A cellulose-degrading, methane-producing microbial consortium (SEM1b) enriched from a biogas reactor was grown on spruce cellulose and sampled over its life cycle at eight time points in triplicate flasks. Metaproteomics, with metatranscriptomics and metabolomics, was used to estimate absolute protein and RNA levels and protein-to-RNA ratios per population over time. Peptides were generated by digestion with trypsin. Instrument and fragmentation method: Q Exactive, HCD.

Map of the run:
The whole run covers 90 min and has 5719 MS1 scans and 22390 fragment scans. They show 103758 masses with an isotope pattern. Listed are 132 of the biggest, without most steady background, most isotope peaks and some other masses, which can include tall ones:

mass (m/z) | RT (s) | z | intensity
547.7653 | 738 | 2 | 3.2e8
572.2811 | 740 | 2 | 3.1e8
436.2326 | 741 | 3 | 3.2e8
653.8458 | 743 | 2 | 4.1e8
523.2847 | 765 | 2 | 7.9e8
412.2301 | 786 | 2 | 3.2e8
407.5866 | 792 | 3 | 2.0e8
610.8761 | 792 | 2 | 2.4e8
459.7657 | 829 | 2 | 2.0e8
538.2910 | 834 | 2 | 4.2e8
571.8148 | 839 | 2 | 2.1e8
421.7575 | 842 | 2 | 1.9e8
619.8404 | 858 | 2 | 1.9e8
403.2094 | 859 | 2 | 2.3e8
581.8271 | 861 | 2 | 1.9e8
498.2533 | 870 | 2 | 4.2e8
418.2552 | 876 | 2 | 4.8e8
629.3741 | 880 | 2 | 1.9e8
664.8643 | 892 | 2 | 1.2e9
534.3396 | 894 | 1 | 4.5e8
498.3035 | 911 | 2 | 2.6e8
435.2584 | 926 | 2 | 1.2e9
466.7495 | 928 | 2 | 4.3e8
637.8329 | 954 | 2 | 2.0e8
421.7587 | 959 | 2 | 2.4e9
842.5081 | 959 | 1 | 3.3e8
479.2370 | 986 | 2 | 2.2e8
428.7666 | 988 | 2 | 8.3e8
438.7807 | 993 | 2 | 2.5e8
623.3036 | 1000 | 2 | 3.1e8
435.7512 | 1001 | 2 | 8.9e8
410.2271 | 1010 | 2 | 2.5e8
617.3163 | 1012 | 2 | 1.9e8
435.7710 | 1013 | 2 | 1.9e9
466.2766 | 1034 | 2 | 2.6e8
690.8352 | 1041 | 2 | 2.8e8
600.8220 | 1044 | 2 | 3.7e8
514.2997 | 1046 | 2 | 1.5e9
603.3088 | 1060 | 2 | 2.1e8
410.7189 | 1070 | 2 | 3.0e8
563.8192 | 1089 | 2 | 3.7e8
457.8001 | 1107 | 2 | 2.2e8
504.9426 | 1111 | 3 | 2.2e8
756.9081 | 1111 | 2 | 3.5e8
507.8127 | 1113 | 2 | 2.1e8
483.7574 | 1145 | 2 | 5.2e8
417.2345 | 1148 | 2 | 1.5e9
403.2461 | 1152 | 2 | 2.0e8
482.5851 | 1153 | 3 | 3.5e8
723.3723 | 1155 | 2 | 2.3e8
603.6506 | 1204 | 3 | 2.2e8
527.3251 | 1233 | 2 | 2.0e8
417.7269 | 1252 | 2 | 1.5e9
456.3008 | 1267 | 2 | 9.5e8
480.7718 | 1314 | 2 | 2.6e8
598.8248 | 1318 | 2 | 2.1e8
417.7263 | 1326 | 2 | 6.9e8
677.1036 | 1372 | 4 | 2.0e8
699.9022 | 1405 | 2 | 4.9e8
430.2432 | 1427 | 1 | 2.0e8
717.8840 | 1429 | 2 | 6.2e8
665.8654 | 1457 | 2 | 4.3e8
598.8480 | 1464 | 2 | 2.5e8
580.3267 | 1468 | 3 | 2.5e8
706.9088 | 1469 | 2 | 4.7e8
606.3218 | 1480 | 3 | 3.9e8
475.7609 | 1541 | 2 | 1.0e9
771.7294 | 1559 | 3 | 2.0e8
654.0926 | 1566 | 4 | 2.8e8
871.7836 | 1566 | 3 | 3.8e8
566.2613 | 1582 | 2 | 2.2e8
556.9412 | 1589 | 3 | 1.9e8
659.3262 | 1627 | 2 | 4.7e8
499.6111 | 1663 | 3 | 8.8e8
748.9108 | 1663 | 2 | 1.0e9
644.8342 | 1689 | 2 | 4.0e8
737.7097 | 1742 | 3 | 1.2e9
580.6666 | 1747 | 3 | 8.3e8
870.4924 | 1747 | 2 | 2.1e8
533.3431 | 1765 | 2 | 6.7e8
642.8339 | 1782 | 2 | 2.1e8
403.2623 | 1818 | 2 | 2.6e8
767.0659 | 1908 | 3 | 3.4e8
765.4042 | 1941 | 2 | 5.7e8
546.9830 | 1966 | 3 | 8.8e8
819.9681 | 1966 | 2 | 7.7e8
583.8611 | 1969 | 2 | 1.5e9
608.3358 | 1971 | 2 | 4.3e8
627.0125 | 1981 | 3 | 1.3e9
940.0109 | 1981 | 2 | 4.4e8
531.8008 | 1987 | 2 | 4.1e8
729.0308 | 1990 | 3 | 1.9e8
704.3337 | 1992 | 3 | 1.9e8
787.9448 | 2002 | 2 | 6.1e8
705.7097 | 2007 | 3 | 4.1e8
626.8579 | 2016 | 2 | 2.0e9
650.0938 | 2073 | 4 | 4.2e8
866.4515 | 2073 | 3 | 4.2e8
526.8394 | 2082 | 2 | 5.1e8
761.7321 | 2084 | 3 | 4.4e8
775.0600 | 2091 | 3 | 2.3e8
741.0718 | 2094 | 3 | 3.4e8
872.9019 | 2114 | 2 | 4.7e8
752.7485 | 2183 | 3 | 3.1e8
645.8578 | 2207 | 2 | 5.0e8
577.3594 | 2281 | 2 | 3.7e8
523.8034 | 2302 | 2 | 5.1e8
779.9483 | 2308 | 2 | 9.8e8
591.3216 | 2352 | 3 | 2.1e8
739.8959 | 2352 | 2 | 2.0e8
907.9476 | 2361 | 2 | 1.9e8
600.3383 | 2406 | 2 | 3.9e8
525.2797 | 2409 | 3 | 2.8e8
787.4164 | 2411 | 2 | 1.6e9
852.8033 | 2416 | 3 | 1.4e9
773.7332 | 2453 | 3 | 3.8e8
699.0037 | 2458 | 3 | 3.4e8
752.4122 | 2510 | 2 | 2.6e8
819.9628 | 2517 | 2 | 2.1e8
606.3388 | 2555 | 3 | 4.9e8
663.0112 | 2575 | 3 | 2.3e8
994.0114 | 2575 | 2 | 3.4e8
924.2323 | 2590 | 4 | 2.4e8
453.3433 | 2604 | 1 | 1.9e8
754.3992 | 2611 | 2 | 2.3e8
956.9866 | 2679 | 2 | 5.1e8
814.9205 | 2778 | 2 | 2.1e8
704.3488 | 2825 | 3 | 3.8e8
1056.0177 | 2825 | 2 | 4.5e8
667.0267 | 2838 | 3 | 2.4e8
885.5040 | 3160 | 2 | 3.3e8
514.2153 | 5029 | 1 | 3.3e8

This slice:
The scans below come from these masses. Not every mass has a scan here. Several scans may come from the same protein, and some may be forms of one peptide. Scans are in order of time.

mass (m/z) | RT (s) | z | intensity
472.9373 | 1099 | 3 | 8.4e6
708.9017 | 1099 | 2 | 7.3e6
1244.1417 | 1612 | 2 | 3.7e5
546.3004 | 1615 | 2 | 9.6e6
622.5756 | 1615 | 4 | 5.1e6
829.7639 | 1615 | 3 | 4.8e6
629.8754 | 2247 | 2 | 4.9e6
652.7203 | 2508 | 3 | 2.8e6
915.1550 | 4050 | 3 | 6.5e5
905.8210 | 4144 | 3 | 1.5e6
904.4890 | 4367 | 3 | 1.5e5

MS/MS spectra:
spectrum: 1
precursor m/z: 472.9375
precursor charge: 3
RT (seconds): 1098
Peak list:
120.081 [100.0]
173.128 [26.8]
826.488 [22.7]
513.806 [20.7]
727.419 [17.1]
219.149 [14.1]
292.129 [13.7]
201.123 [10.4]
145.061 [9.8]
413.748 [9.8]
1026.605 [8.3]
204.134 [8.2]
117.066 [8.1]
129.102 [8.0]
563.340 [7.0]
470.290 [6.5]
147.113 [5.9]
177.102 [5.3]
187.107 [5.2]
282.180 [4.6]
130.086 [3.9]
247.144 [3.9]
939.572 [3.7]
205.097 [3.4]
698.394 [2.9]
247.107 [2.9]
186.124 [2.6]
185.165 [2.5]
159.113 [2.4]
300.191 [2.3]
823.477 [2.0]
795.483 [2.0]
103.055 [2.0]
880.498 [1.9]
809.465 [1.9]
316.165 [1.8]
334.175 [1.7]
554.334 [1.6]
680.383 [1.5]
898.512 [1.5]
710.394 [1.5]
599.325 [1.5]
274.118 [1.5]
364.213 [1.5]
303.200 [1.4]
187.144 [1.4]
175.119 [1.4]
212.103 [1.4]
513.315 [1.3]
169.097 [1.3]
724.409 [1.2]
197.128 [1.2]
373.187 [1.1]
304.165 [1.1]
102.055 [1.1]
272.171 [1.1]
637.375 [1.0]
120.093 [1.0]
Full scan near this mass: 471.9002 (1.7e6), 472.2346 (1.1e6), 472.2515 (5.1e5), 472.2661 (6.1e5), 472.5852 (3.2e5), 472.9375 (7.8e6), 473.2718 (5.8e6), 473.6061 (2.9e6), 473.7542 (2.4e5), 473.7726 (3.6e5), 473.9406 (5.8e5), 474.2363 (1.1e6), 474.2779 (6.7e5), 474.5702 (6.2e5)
Possible identities:
  SGFVSIVGRPNVGK (prob. 0.99)
Source protein: GTPase Era (era, A3DEC0, Acetivibrio thermocellus)
Assigned peaks: y1 (147.113) | y2 (204.134) | y3 (303.200) | y7 (727.419) | y7(2+) (364.213) | y8 (826.488) | y8(2+) (413.748) | y9 (939.572) | y9(2+) (470.290) | y10 (1026.605) | y10(2+) (513.806) | y11(2+) (563.340) | b2 (145.061) | b3 (292.129) | y1-H2O (129.102) | y1-NH3 (130.086) | y2-H2O (186.124) | y2-NH3 (187.107) | y7-NH3 (710.394) | y8-NH3 (809.465) | y11-H2O(2+) (554.334) | b3-H2O (274.118) | b4-H2O (373.187) | a2 (117.066) | int SI-CO (173.128) | int GF-CO (177.102) | int SI (201.123) | int GF (205.097) | int PN (212.103) | int FV-CO (219.149) | int FV (247.144) | int VSI-H2O (282.180) | int VSI (300.191) | int GFV (304.165) | int FVS-H2O (316.165) | int FVS (334.175) | immonium F (120.081)

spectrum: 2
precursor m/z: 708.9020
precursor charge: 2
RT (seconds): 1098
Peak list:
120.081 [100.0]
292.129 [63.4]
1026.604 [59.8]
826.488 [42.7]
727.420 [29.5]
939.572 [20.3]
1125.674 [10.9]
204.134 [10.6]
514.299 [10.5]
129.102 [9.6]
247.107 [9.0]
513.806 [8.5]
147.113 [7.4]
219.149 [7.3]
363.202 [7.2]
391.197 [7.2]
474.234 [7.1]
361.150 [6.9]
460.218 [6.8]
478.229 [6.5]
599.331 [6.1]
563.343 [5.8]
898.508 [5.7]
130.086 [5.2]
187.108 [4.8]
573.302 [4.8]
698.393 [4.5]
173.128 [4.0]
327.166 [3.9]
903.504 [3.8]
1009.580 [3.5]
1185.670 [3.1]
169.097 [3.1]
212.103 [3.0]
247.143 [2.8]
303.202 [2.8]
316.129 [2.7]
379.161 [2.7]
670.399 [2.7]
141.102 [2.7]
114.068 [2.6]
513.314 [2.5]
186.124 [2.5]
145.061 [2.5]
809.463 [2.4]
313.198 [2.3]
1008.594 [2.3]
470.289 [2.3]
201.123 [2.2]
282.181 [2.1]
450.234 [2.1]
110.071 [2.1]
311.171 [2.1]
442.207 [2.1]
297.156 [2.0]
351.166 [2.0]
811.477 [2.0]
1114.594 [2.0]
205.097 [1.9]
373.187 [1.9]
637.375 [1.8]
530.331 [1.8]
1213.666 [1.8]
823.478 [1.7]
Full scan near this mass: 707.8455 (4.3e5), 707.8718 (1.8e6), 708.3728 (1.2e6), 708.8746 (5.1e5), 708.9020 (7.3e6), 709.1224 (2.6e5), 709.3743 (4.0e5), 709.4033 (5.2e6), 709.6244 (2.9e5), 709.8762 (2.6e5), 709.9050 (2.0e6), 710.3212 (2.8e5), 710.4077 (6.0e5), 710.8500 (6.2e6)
Same neutral mass as scan 1, at another charge and at about the same time. Recurring here: scan 1's y3, y7, y8, y9, y9(2+), y10, y10(2+) and y11(2+).
Possible identities:
  SGFVSIVGRPNVGK (prob. 0.99)
Source protein: GTPase Era (era, A3DEC0, Acetivibrio thermocellus)
Assigned peaks: y1 (147.113) | y2 (204.134) | y3 (303.202) | y5 (514.299) | y6 (670.399) | y7 (727.420) | y8 (826.488) | y9 (939.572) | y9(2+) (470.289) | y10 (1026.604) | y10(2+) (513.806) | y11 (1125.674) | y11(2+) (563.343) | b2 (145.061) | b3 (292.129) | b4 (391.197) | b5 (478.229) | b9 (903.504) | b11 (1114.594) | b12 (1213.666) | y1-H2O (129.102) | y1-NH3 (130.086) | y2-H2O (186.124) | y2-NH3 (187.108) | y8-NH3 (809.463) | y10-H2O (1008.594) | y10-NH3 (1009.580) | b4-H2O (373.187) | b5-H2O (460.218) | b6-H2O (573.302) | a4 (363.202) | a5 (450.234) | a12 (1185.670) | int SI-CO (173.128) | int SI (201.123) | int GF (205.097) | int PN (212.103) | int FV-CO (219.149) | int FV (247.143) | int PNV (311.171) | int VGR (313.198) | immonium F (120.081)

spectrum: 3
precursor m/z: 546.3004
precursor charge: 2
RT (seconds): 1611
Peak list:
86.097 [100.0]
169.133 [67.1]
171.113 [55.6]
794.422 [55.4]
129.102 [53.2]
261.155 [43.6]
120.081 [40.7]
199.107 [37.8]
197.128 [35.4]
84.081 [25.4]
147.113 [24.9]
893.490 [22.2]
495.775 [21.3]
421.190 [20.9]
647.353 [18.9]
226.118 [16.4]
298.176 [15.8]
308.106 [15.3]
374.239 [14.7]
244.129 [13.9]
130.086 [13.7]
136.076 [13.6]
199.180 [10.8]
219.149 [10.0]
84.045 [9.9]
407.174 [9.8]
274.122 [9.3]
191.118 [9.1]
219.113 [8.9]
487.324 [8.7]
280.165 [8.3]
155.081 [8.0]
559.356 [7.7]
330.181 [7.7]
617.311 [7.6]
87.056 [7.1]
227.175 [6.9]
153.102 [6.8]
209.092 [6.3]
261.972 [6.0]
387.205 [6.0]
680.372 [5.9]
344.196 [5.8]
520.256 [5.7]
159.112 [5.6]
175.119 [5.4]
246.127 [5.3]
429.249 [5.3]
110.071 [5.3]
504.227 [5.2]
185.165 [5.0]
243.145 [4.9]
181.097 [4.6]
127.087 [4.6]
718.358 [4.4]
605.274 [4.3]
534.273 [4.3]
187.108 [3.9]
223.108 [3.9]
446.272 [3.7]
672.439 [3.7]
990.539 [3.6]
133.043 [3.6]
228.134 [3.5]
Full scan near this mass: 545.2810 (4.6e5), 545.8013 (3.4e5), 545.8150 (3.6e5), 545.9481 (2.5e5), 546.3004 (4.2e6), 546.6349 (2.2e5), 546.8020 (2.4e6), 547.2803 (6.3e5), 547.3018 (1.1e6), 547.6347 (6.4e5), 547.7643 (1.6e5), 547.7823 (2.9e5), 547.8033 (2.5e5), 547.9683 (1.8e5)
Possible identities:
  TPVFC(cam)LINK (prob. 0.99)
Source protein: GTPase Era (era, A3DEC0, Acetivibrio thermocellus)
Assigned peaks: y1 (147.113) | y2 (261.155) | y3 (374.239) | y4 (487.324) | y5 (647.353) | y6 (794.422) | y7 (893.490) | y8 (990.539) | y8(2+) (495.775) | b2 (199.107) | b3 (298.176) | b5 (605.274) | b6 (718.358) | y1-H2O (129.102) | y1-NH3 (130.086) | y2-H2O (243.145) | y2-NH3 (244.129) | b2-H2O (181.097) | b3-H2O (280.165) | a2 (171.113) | int PV-CO (169.133) | int PV (197.128) | int LI-CO (199.180) | int LI (227.175) | int IN (228.134) | int C(cam)L-CO (246.127) | int C(cam)L (274.122) | int FC(cam) (308.106) | int PVF (344.196) | int C(cam)LI (387.205) | int VFC(cam) (407.174) | int FC(cam)L (421.190) | int PVFC(cam) (504.227) | int VFC(cam)L (520.256) | int FC(cam)LI (534.273) | int PVFC(cam)L (617.311) | immonium K-NH3 (84.081) | immonium L/I (86.097) | immonium N (87.056) | immonium F (120.081) | immonium C(cam) (133.043)

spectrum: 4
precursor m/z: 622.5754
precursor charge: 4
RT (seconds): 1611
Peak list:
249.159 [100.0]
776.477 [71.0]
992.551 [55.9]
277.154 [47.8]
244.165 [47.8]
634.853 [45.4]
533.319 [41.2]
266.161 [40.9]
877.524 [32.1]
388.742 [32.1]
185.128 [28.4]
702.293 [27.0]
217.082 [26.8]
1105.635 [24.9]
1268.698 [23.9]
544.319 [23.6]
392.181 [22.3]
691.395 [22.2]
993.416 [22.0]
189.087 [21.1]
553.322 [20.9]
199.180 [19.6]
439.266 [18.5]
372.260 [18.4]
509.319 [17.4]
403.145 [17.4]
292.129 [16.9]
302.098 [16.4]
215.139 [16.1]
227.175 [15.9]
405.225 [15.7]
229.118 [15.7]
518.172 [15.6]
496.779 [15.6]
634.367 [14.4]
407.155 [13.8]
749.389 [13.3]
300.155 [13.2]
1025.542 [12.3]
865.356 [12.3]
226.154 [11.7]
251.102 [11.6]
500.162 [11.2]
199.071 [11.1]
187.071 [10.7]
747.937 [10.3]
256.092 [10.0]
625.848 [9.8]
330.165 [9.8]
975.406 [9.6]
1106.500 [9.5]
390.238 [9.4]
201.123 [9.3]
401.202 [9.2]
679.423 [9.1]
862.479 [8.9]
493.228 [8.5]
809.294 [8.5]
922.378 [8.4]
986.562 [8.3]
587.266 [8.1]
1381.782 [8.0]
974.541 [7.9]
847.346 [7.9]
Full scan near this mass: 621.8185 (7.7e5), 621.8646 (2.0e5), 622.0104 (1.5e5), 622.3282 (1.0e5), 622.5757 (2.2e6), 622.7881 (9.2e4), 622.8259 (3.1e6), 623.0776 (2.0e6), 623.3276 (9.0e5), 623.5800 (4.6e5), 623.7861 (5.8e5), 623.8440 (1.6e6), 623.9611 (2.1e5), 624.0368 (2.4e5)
Possible identities:
  AIDTGEDYQIIYIDTPGIHKPK (prob. 0.99)
Source protein: GTPase Era (era, A3DEC0, Acetivibrio thermocellus)
Assigned peaks: y2 (244.165) | y3 (372.260) | y4 (509.319) | y6 (679.423) | y7 (776.477) | y7(2+) (388.742) | y8 (877.524) | y8(2+) (439.266) | y9 (992.551) | y9(2+) (496.779) | y10 (1105.635) | y10(2+) (553.322) | y11 (1268.698) | y11(2+) (634.853) | y12 (1381.782) | y12(2+) (691.395) | y13(2+) (747.937) | b2 (185.128) | b3 (300.155) | b4 (401.202) | b6 (587.266) | b7 (702.293) | b8 (865.356) | b9 (993.416) | b10 (1106.500) | y2-H2O (226.154) | y9-H2O (974.541) | y10-H2O(2+) (544.319) | y11-H2O(2+) (625.848) | b8-H2O (847.346) | b9-H2O (975.406) | int GE (187.071) | int DT-CO (189.087) | int DT-H2O (199.071) | int II-CO (199.180) | int ID-CO (201.123) | int DT (217.082) | int II (227.175) | int ID (229.118) | int IY-CO (249.159) | int HK (266.161) | int IY (277.154) | int YQ (292.129) | int GED (302.098) | int IDT (330.165) | int IIY (390.238) | int YID (392.181) | int DTGE (403.145) | int PGIH (405.225) | int DYQ (407.155) | int YIDT (493.228) | int PGIHK (533.319)

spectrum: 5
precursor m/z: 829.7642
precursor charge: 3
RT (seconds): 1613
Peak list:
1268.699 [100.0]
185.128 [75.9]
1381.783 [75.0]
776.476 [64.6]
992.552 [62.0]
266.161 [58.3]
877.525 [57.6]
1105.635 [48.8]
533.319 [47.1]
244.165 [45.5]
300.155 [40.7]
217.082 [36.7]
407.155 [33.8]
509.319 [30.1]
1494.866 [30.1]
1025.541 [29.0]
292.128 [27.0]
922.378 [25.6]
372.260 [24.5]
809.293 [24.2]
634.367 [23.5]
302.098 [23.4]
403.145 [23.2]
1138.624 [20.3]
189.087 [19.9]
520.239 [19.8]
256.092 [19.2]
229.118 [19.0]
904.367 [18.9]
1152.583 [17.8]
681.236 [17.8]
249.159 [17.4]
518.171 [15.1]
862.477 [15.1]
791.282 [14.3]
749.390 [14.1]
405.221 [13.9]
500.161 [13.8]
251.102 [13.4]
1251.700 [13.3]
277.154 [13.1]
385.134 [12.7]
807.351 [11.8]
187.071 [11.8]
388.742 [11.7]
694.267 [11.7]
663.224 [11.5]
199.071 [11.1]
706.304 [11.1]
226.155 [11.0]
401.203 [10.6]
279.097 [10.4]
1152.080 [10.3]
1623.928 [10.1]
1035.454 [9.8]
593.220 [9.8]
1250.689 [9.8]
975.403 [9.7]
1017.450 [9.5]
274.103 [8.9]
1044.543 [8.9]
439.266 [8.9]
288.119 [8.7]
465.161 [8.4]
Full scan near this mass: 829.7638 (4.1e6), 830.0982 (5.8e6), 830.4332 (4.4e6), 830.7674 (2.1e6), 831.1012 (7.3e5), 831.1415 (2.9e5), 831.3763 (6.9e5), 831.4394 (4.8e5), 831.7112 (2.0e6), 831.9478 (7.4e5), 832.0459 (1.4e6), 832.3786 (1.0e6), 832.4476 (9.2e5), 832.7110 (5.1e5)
Same neutral mass as scan 4, at another charge and at about the same time. Recurring here: scan 4's y7, y7(2+), y8, y8(2+), y9, y10, y11 and y12.
Possible identities:
  AIDTGEDYQIIYIDTPGIHKPK (prob. 0.99)
Source protein: GTPase Era (era, A3DEC0, Acetivibrio thermocellus)
Assigned peaks: y2 (244.165) | y3 (372.260) | y4 (509.319) | y7 (776.476) | y7(2+) (388.742) | y8 (877.525) | y8(2+) (439.266) | y9 (992.552) | y10 (1105.635) | y11 (1268.699) | y12 (1381.783) | y13 (1494.866) | y20(2+) (1152.080) | b2 (185.128) | b3 (300.155) | b4 (401.203) | y2-H2O (226.155) | y11-H2O (1250.689) | b9-H2O (975.403) | int GE (187.071) | int DT-CO (189.087) | int DT-H2O (199.071) | int DT (217.082) | int ID (229.118) | int IY-CO (249.159) | int DY-CO (251.102) | int DTG-H2O (256.092) | int HK (266.161) | int DTG (274.103) | int IY (277.154) | int DY (279.097) | int TGE (288.119) | int YQ (292.128) | int GED (302.098) | int DTGE (403.145) | int DYQ (407.155) | int GEDY (465.161) | int DYQI (520.239) | int PGIHK (533.319) | y20(2+) 13C (1152.583) | y11-H2O 13C (1251.700)

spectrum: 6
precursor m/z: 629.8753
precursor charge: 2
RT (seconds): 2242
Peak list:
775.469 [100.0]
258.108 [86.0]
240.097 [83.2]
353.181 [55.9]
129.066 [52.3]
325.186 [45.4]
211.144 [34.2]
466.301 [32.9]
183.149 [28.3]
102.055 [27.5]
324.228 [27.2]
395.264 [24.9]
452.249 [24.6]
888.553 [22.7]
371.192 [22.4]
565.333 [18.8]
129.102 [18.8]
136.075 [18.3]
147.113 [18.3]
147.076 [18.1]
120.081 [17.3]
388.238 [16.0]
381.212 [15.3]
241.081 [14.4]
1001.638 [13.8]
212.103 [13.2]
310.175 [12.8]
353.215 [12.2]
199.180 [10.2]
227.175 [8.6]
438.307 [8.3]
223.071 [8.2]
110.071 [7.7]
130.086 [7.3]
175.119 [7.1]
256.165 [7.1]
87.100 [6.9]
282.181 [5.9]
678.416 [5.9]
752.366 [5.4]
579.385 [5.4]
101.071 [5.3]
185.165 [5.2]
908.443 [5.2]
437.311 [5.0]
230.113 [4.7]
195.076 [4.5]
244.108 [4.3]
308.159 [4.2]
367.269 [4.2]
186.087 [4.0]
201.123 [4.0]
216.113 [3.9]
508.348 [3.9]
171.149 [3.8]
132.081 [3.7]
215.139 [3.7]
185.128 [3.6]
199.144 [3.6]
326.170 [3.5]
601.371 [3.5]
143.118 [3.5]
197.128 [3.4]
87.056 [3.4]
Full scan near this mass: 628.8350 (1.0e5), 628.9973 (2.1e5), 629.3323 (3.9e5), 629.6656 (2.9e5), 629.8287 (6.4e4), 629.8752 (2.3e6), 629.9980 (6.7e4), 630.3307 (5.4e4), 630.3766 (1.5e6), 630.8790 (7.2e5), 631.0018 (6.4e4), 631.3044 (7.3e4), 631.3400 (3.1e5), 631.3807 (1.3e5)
Possible identities:
  EQILPIIAAYK (prob. 0.99)
Source protein: GTPase Era (era, A3DEC0, Acetivibrio thermocellus)
Assigned peaks: y1 (147.113) | y2 (310.175) | y3 (381.212) | y4 (452.249) | y5 (565.333) | y6 (678.416) | y7 (775.469) | y7(2+) (388.238) | y8 (888.553) | y9 (1001.638) | b2 (258.108) | b3 (371.192) | y1-H2O (129.102) | y1-NH3 (130.086) | b2-H2O (240.097) | b2-NH3 (241.081) | b3-H2O (353.181) | a1 (102.055) | a2 (230.113) | int LP-CO (183.149) | int IA (185.128) | int IL-CO (199.180) | int LP (211.144) | int IL (227.175) | int IAA (256.165) | int ILP (324.228) | int PIIA (395.264) | int ILPI (437.311) | int PIIAA (466.301) | immonium Q (101.071) | immonium Y (136.075)

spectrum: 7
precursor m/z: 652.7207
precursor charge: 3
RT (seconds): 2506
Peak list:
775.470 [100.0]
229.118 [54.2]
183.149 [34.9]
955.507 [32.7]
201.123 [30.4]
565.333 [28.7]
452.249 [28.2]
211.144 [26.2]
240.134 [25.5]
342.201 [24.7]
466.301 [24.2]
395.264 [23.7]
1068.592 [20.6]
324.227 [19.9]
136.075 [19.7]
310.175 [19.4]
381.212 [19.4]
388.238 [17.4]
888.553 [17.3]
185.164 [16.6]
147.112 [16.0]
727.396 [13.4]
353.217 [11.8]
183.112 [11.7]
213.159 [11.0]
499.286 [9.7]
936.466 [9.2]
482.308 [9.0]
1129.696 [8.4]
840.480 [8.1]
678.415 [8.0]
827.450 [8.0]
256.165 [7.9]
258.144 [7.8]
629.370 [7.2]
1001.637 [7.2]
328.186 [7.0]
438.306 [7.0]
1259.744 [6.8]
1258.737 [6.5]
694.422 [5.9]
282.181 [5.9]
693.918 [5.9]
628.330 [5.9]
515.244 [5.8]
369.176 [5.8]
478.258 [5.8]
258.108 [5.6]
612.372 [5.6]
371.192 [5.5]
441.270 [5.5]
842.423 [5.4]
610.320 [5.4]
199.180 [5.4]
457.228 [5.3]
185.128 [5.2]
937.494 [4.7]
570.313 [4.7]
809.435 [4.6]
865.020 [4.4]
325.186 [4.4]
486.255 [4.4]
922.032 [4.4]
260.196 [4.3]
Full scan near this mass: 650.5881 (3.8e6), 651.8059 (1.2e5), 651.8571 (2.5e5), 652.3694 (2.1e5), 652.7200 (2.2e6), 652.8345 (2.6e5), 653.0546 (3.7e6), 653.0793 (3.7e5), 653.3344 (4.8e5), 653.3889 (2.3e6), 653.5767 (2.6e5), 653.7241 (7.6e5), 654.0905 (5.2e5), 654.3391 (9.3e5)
Relative to scan 6, the neutral mass is about 697.40 Da heavier. The peaks in common include scan 6's y3, y4, y5, y6, y7, y7(2+), y8 and y9. Moved by the same mass: that scan's b2 to 955.507 (b8 here), b3 to 1068.592 (b9 here).
Possible identities:
  IDLVEKEQILPIIAAYK (prob. 0.99)
Source protein: GTPase Era (era, A3DEC0, Acetivibrio thermocellus)
Assigned peaks: y1 (147.112) | y2 (310.175) | y3 (381.212) | y4 (452.249) | y5 (565.333) | y6 (678.415) | y7 (775.470) | y7(2+) (388.238) | y8 (888.553) | y9 (1001.637) | y10 (1129.696) | y11 (1258.737) | y12(2+) (693.918) | y16(2+) (922.032) | b2 (229.118) | b3 (342.201) | b4 (441.270) | b5 (570.313) | b7 (827.450) | b8 (955.507) | b8(2+) (478.258) | b9 (1068.592) | b7-H2O (809.435) | b8-H2O (937.494) | a2 (201.123) | int LP-CO (183.149) | int IA (185.128) | int LV-CO (185.164) | int LP (211.144) | int LV (213.159) | int EK-H2O (240.134) | int IAA (256.165) | int EQ (258.108) | int EK (258.144) | int ILP (324.227) | int DLV (328.186) | int EQI (371.192) | int PIIA (395.264) | int DLVE (457.228) | int PIIAA (466.301) | int VEKE (486.255) | int KEQI (499.286) | int EKEQ (515.244) | immonium Y (136.075) | y12(2+) 13C (694.422) | y11 13C (1259.744)

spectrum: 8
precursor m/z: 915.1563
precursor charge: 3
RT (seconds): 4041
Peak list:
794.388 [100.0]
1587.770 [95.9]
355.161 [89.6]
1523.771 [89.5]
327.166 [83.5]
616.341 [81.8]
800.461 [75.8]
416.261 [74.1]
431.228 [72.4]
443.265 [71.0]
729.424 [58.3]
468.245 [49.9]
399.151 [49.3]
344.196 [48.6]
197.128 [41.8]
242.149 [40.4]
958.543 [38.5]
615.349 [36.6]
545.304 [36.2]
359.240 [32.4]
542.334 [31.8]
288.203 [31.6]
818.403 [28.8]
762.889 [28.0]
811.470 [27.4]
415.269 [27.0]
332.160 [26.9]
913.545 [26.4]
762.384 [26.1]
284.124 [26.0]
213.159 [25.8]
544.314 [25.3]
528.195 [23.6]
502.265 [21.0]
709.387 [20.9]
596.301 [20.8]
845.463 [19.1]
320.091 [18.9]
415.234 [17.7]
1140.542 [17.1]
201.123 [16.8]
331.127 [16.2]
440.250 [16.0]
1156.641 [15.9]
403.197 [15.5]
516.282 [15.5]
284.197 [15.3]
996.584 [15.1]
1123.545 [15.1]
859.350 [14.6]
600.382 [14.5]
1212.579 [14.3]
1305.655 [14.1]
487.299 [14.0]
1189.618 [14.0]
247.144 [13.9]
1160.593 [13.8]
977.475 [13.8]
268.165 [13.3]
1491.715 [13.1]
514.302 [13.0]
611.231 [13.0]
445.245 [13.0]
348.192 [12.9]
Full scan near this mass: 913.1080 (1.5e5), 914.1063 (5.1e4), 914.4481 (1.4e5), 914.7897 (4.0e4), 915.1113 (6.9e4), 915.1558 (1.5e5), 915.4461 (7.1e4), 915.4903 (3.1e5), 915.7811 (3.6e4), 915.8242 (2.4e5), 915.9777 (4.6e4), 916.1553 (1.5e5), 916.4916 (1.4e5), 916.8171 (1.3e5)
Possible identities:
  VLW(diox)IAPVFVVPGEDEM(ox)LALAEGALR (prob. 0.90)
Source protein: Probable butyrate kinase (buk, B5Y8N2, Coprothermobacter proteolyticus)
Assigned peaks: y2 (288.203) | y3 (359.240) | y4 (416.261) | y5 (545.304) | y6 (616.341) | y7 (729.424) | y8 (800.461) | y9 (913.545) | y11 (1189.618) | y15 (1587.770) | y15(2+) (794.388) | b2 (213.159) | b3 (431.228) | b4 (544.314) | b5 (615.349) | b7 (811.470) | b8 (958.543) | y10-CH4SO (996.584) | y15-CH4SO (1523.771) | y15-CH4SO(2+) (762.384) | int PV (197.128) | int GAL (242.149) | int VF (247.144) | int APV (268.165) | int PGE (284.124) | int LW(diox) (332.160) | int PVF (344.196) | int PGED (399.151) | int W(diox)IA (403.197) | int APVF (415.234) | int PVFV (443.265) | int LW(diox)I (445.245) | int LW(diox)IA (516.282) | int PGEDE (528.195) | int PVFVV (542.334) | y15-CH4SO(2+) 13C (762.889)

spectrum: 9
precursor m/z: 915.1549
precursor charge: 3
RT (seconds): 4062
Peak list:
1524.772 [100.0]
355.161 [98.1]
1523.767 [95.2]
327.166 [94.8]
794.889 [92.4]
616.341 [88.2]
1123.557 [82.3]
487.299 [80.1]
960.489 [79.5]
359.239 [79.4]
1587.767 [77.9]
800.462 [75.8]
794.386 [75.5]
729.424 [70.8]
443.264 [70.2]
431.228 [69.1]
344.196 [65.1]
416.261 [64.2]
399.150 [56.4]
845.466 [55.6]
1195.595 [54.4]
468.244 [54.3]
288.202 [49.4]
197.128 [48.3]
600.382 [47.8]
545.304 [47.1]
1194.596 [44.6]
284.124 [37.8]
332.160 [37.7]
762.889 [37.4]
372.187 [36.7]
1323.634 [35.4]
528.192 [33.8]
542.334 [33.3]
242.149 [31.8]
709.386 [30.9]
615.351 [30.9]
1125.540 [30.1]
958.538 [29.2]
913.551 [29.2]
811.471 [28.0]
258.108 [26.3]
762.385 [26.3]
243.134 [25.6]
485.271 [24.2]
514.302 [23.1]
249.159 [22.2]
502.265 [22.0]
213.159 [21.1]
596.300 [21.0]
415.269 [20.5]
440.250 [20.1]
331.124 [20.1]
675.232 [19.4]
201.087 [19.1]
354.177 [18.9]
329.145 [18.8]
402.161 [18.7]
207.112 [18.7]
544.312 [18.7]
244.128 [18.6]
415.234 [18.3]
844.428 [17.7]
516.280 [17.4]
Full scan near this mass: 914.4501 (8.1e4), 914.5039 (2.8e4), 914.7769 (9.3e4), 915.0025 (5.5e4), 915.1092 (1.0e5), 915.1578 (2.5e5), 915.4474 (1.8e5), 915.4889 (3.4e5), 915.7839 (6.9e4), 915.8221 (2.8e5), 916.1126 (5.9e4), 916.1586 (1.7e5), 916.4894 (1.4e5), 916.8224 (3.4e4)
Same precursor as scan 8 and at about the same time. Recurring here: scan 8's y4, y5, y6, y7, y8, y9, y15 and y15(2+).
Possible identities:
  VLW(diox)IAPVFVVPGEDEM(ox)LALAEGALR (prob. 0.80)
  VLW(diox)IAPVFVVP(ox)GEDEMLALAEGALR (prob. 0.05)
Source protein: Probable butyrate kinase (buk, B5Y8N2, Coprothermobacter proteolyticus)
Assigned peaks, assuming the first: y2 (288.202) | y3 (359.239) | y4 (416.261) | y5 (545.304) | y6 (616.341) | y7 (729.424) | y8 (800.462) | y9 (913.551) | y15 (1587.767) | y15(2+) (794.386) | y23(3+) (844.428) | b2 (213.159) | b3 (431.228) | b4 (544.312) | b5 (615.351) | b7 (811.471) | b8 (958.538) | y15-CH4SO (1523.767) | y15-CH4SO(2+) (762.385) | int GAL (242.149) | int AEG (258.108) | int PGE (284.124) | int AEGA (329.145) | int PVF (344.196) | int PGED (399.150) | int APVF (415.234) | int PVFV (443.264) | int LW(diox)IA (516.280) | int PGEDE (528.192) | int PVFVV (542.334) | int PGEDEM(ox) (675.232) | y15-CH4SO(2+) 13C (762.889) | y15(2+) 13C (794.889) | y15-CH4SO 13C (1524.772)

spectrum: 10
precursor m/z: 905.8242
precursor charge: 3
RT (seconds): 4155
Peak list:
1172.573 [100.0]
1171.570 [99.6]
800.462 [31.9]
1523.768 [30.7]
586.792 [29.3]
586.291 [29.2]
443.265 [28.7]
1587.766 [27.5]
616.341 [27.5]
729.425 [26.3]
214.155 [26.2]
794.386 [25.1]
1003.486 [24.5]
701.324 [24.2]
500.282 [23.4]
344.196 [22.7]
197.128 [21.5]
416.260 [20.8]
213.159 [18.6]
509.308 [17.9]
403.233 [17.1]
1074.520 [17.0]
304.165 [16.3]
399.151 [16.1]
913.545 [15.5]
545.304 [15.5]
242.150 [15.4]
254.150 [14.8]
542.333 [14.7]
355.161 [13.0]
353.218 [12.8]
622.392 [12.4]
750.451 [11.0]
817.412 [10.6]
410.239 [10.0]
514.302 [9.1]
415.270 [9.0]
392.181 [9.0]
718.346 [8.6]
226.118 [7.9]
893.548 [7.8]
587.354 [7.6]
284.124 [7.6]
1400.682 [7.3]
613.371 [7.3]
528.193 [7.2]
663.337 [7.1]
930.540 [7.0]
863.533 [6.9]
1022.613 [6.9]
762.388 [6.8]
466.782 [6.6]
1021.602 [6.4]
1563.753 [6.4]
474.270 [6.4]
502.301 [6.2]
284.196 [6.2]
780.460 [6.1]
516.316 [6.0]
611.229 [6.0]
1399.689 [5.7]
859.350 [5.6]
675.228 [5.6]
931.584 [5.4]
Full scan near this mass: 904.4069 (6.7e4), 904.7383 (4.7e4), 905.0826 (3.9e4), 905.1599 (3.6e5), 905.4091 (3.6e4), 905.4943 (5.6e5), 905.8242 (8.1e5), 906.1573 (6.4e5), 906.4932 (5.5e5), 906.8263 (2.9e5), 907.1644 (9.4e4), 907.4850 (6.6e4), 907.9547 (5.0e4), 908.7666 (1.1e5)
Compared with scan 8, this peptide measures about 28.00 Da lighter. Shared peaks include that scan's y4, y5, y6, y7, y8, y9, y15 and y15(2+). Moved by the same mass: scan 8's b3 to 403.233, b4 to 516.316, b5 to 587.354, b8 to 930.540.
Possible identities:
  VLW(kyn)IAPVFVVPGEDEM(ox)LALAEGALR (prob. 0.80)
  VLW(kyn)IAPVFVVP(ox)GEDEMLALAEGALR (prob. 0.10)
Source protein: Probable butyrate kinase (buk, B5Y8N2, Coprothermobacter proteolyticus)
Assigned peaks, assuming the first: y4 (416.260) | y5 (545.304) | y6 (616.341) | y7 (729.425) | y8 (800.462) | y9 (913.545) | y15 (1587.766) | y15(2+) (794.386) | b2 (213.159) | b3 (403.233) | b4 (516.316) | b5 (587.354) | b8 (930.540) | y15-CH4SO (1523.768) | y15-CH4SO(2+) (762.388) | int GAL (242.150) | int VPG (254.150) | int PGE (284.124) | int PVF (344.196) | int VVPG (353.218) | int PGED (399.151) | int PVFV (443.265) | int PGEDE (528.193) | int PVFVV (542.333) | int PGEDEM(ox) (675.228)

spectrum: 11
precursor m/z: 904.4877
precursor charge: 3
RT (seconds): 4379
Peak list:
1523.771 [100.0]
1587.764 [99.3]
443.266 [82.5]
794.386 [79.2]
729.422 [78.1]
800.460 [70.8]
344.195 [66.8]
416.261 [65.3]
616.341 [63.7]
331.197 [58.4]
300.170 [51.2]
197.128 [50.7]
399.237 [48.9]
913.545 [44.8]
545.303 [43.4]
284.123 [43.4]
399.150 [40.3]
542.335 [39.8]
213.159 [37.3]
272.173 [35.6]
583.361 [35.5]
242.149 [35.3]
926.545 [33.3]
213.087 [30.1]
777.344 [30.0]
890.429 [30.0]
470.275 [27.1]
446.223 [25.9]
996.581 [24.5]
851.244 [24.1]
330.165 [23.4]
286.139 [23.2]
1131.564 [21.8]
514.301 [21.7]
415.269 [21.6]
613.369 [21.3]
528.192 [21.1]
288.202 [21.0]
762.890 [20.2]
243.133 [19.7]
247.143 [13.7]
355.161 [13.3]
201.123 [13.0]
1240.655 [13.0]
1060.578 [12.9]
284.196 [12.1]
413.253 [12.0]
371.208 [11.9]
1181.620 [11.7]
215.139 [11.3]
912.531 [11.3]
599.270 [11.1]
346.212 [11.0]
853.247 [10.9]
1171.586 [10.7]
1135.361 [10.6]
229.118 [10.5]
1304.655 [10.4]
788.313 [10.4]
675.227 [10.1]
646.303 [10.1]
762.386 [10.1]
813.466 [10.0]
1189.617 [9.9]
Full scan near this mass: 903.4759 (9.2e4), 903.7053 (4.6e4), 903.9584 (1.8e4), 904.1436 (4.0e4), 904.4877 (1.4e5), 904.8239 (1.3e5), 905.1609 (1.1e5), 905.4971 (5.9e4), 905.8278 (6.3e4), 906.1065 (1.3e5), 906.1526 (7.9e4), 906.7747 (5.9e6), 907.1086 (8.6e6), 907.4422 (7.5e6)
Compared with scan 8, the neutral mass is about 32.01 Da lighter. Shared peaks include that scan's y5, y6, y7, y8, y9, y11, y15 and y15(2+). Shifted by that mass: that scan's b8 to 926.545.
Possible identities:
  VLWIAPVFVVPGEDEM(ox)LALAEGALR (prob. 0.99)
Source protein: Probable butyrate kinase (buk, B5Y8N2, Coprothermobacter proteolyticus)
Assigned peaks: y2 (288.202) | y4 (416.261) | y5 (545.303) | y6 (616.341) | y7 (729.422) | y8 (800.460) | y9 (913.545) | y10 (1060.578) | y11 (1189.617) | y12 (1304.655) | y15 (1587.764) | y15(2+) (794.386) | b2 (213.159) | b3 (399.237) | b5 (583.361) | b8 (926.545) | y10-CH4SO (996.581) | y12-CH4SO (1240.655) | y15-CH4SO (1523.771) | y15-CH4SO(2+) (762.386) | int GAL (242.149) | int PGE (284.123) | int PVF (344.195) | int VFV (346.212) | int WIA (371.208) | int PGED (399.150) | int LWI (413.253) | int PVFV (443.266) | int PGEDE (528.192) | int PVFVV (542.335) | int PGEDEM(ox) (675.227)

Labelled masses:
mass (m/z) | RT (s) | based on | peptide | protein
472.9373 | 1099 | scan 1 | SGFVSIVGRPNVGK | era
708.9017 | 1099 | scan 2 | SGFVSIVGRPNVGK | era
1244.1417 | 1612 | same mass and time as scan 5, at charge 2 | AIDTGEDYQIIYIDTPGIHKPK | era
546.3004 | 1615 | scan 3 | TPVFC(cam)LINK | era
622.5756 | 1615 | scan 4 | AIDTGEDYQIIYIDTPGIHKPK | era
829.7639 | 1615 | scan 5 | AIDTGEDYQIIYIDTPGIHKPK | era
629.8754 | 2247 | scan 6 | EQILPIIAAYK | era
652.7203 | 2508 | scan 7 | IDLVEKEQILPIIAAYK | era
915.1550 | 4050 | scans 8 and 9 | VLW(diox)IAPVFVVPGEDEM(ox)LALAEGALR | buk
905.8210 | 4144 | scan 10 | VLW(kyn)IAPVFVVPGEDEM(ox)LALAEGALR (site uncertain) | buk
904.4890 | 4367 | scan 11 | VLWIAPVFVVPGEDEM(ox)LALAEGALR | buk

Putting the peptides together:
- Scans 1, 2, 3, 4, 5, 6 and 7: 5 peptides of GTPase Era (era, A3DEC0, Acetivibrio thermocellus). These scans cover residues 5-18, 46-67 and 115-140 of its 297 residues.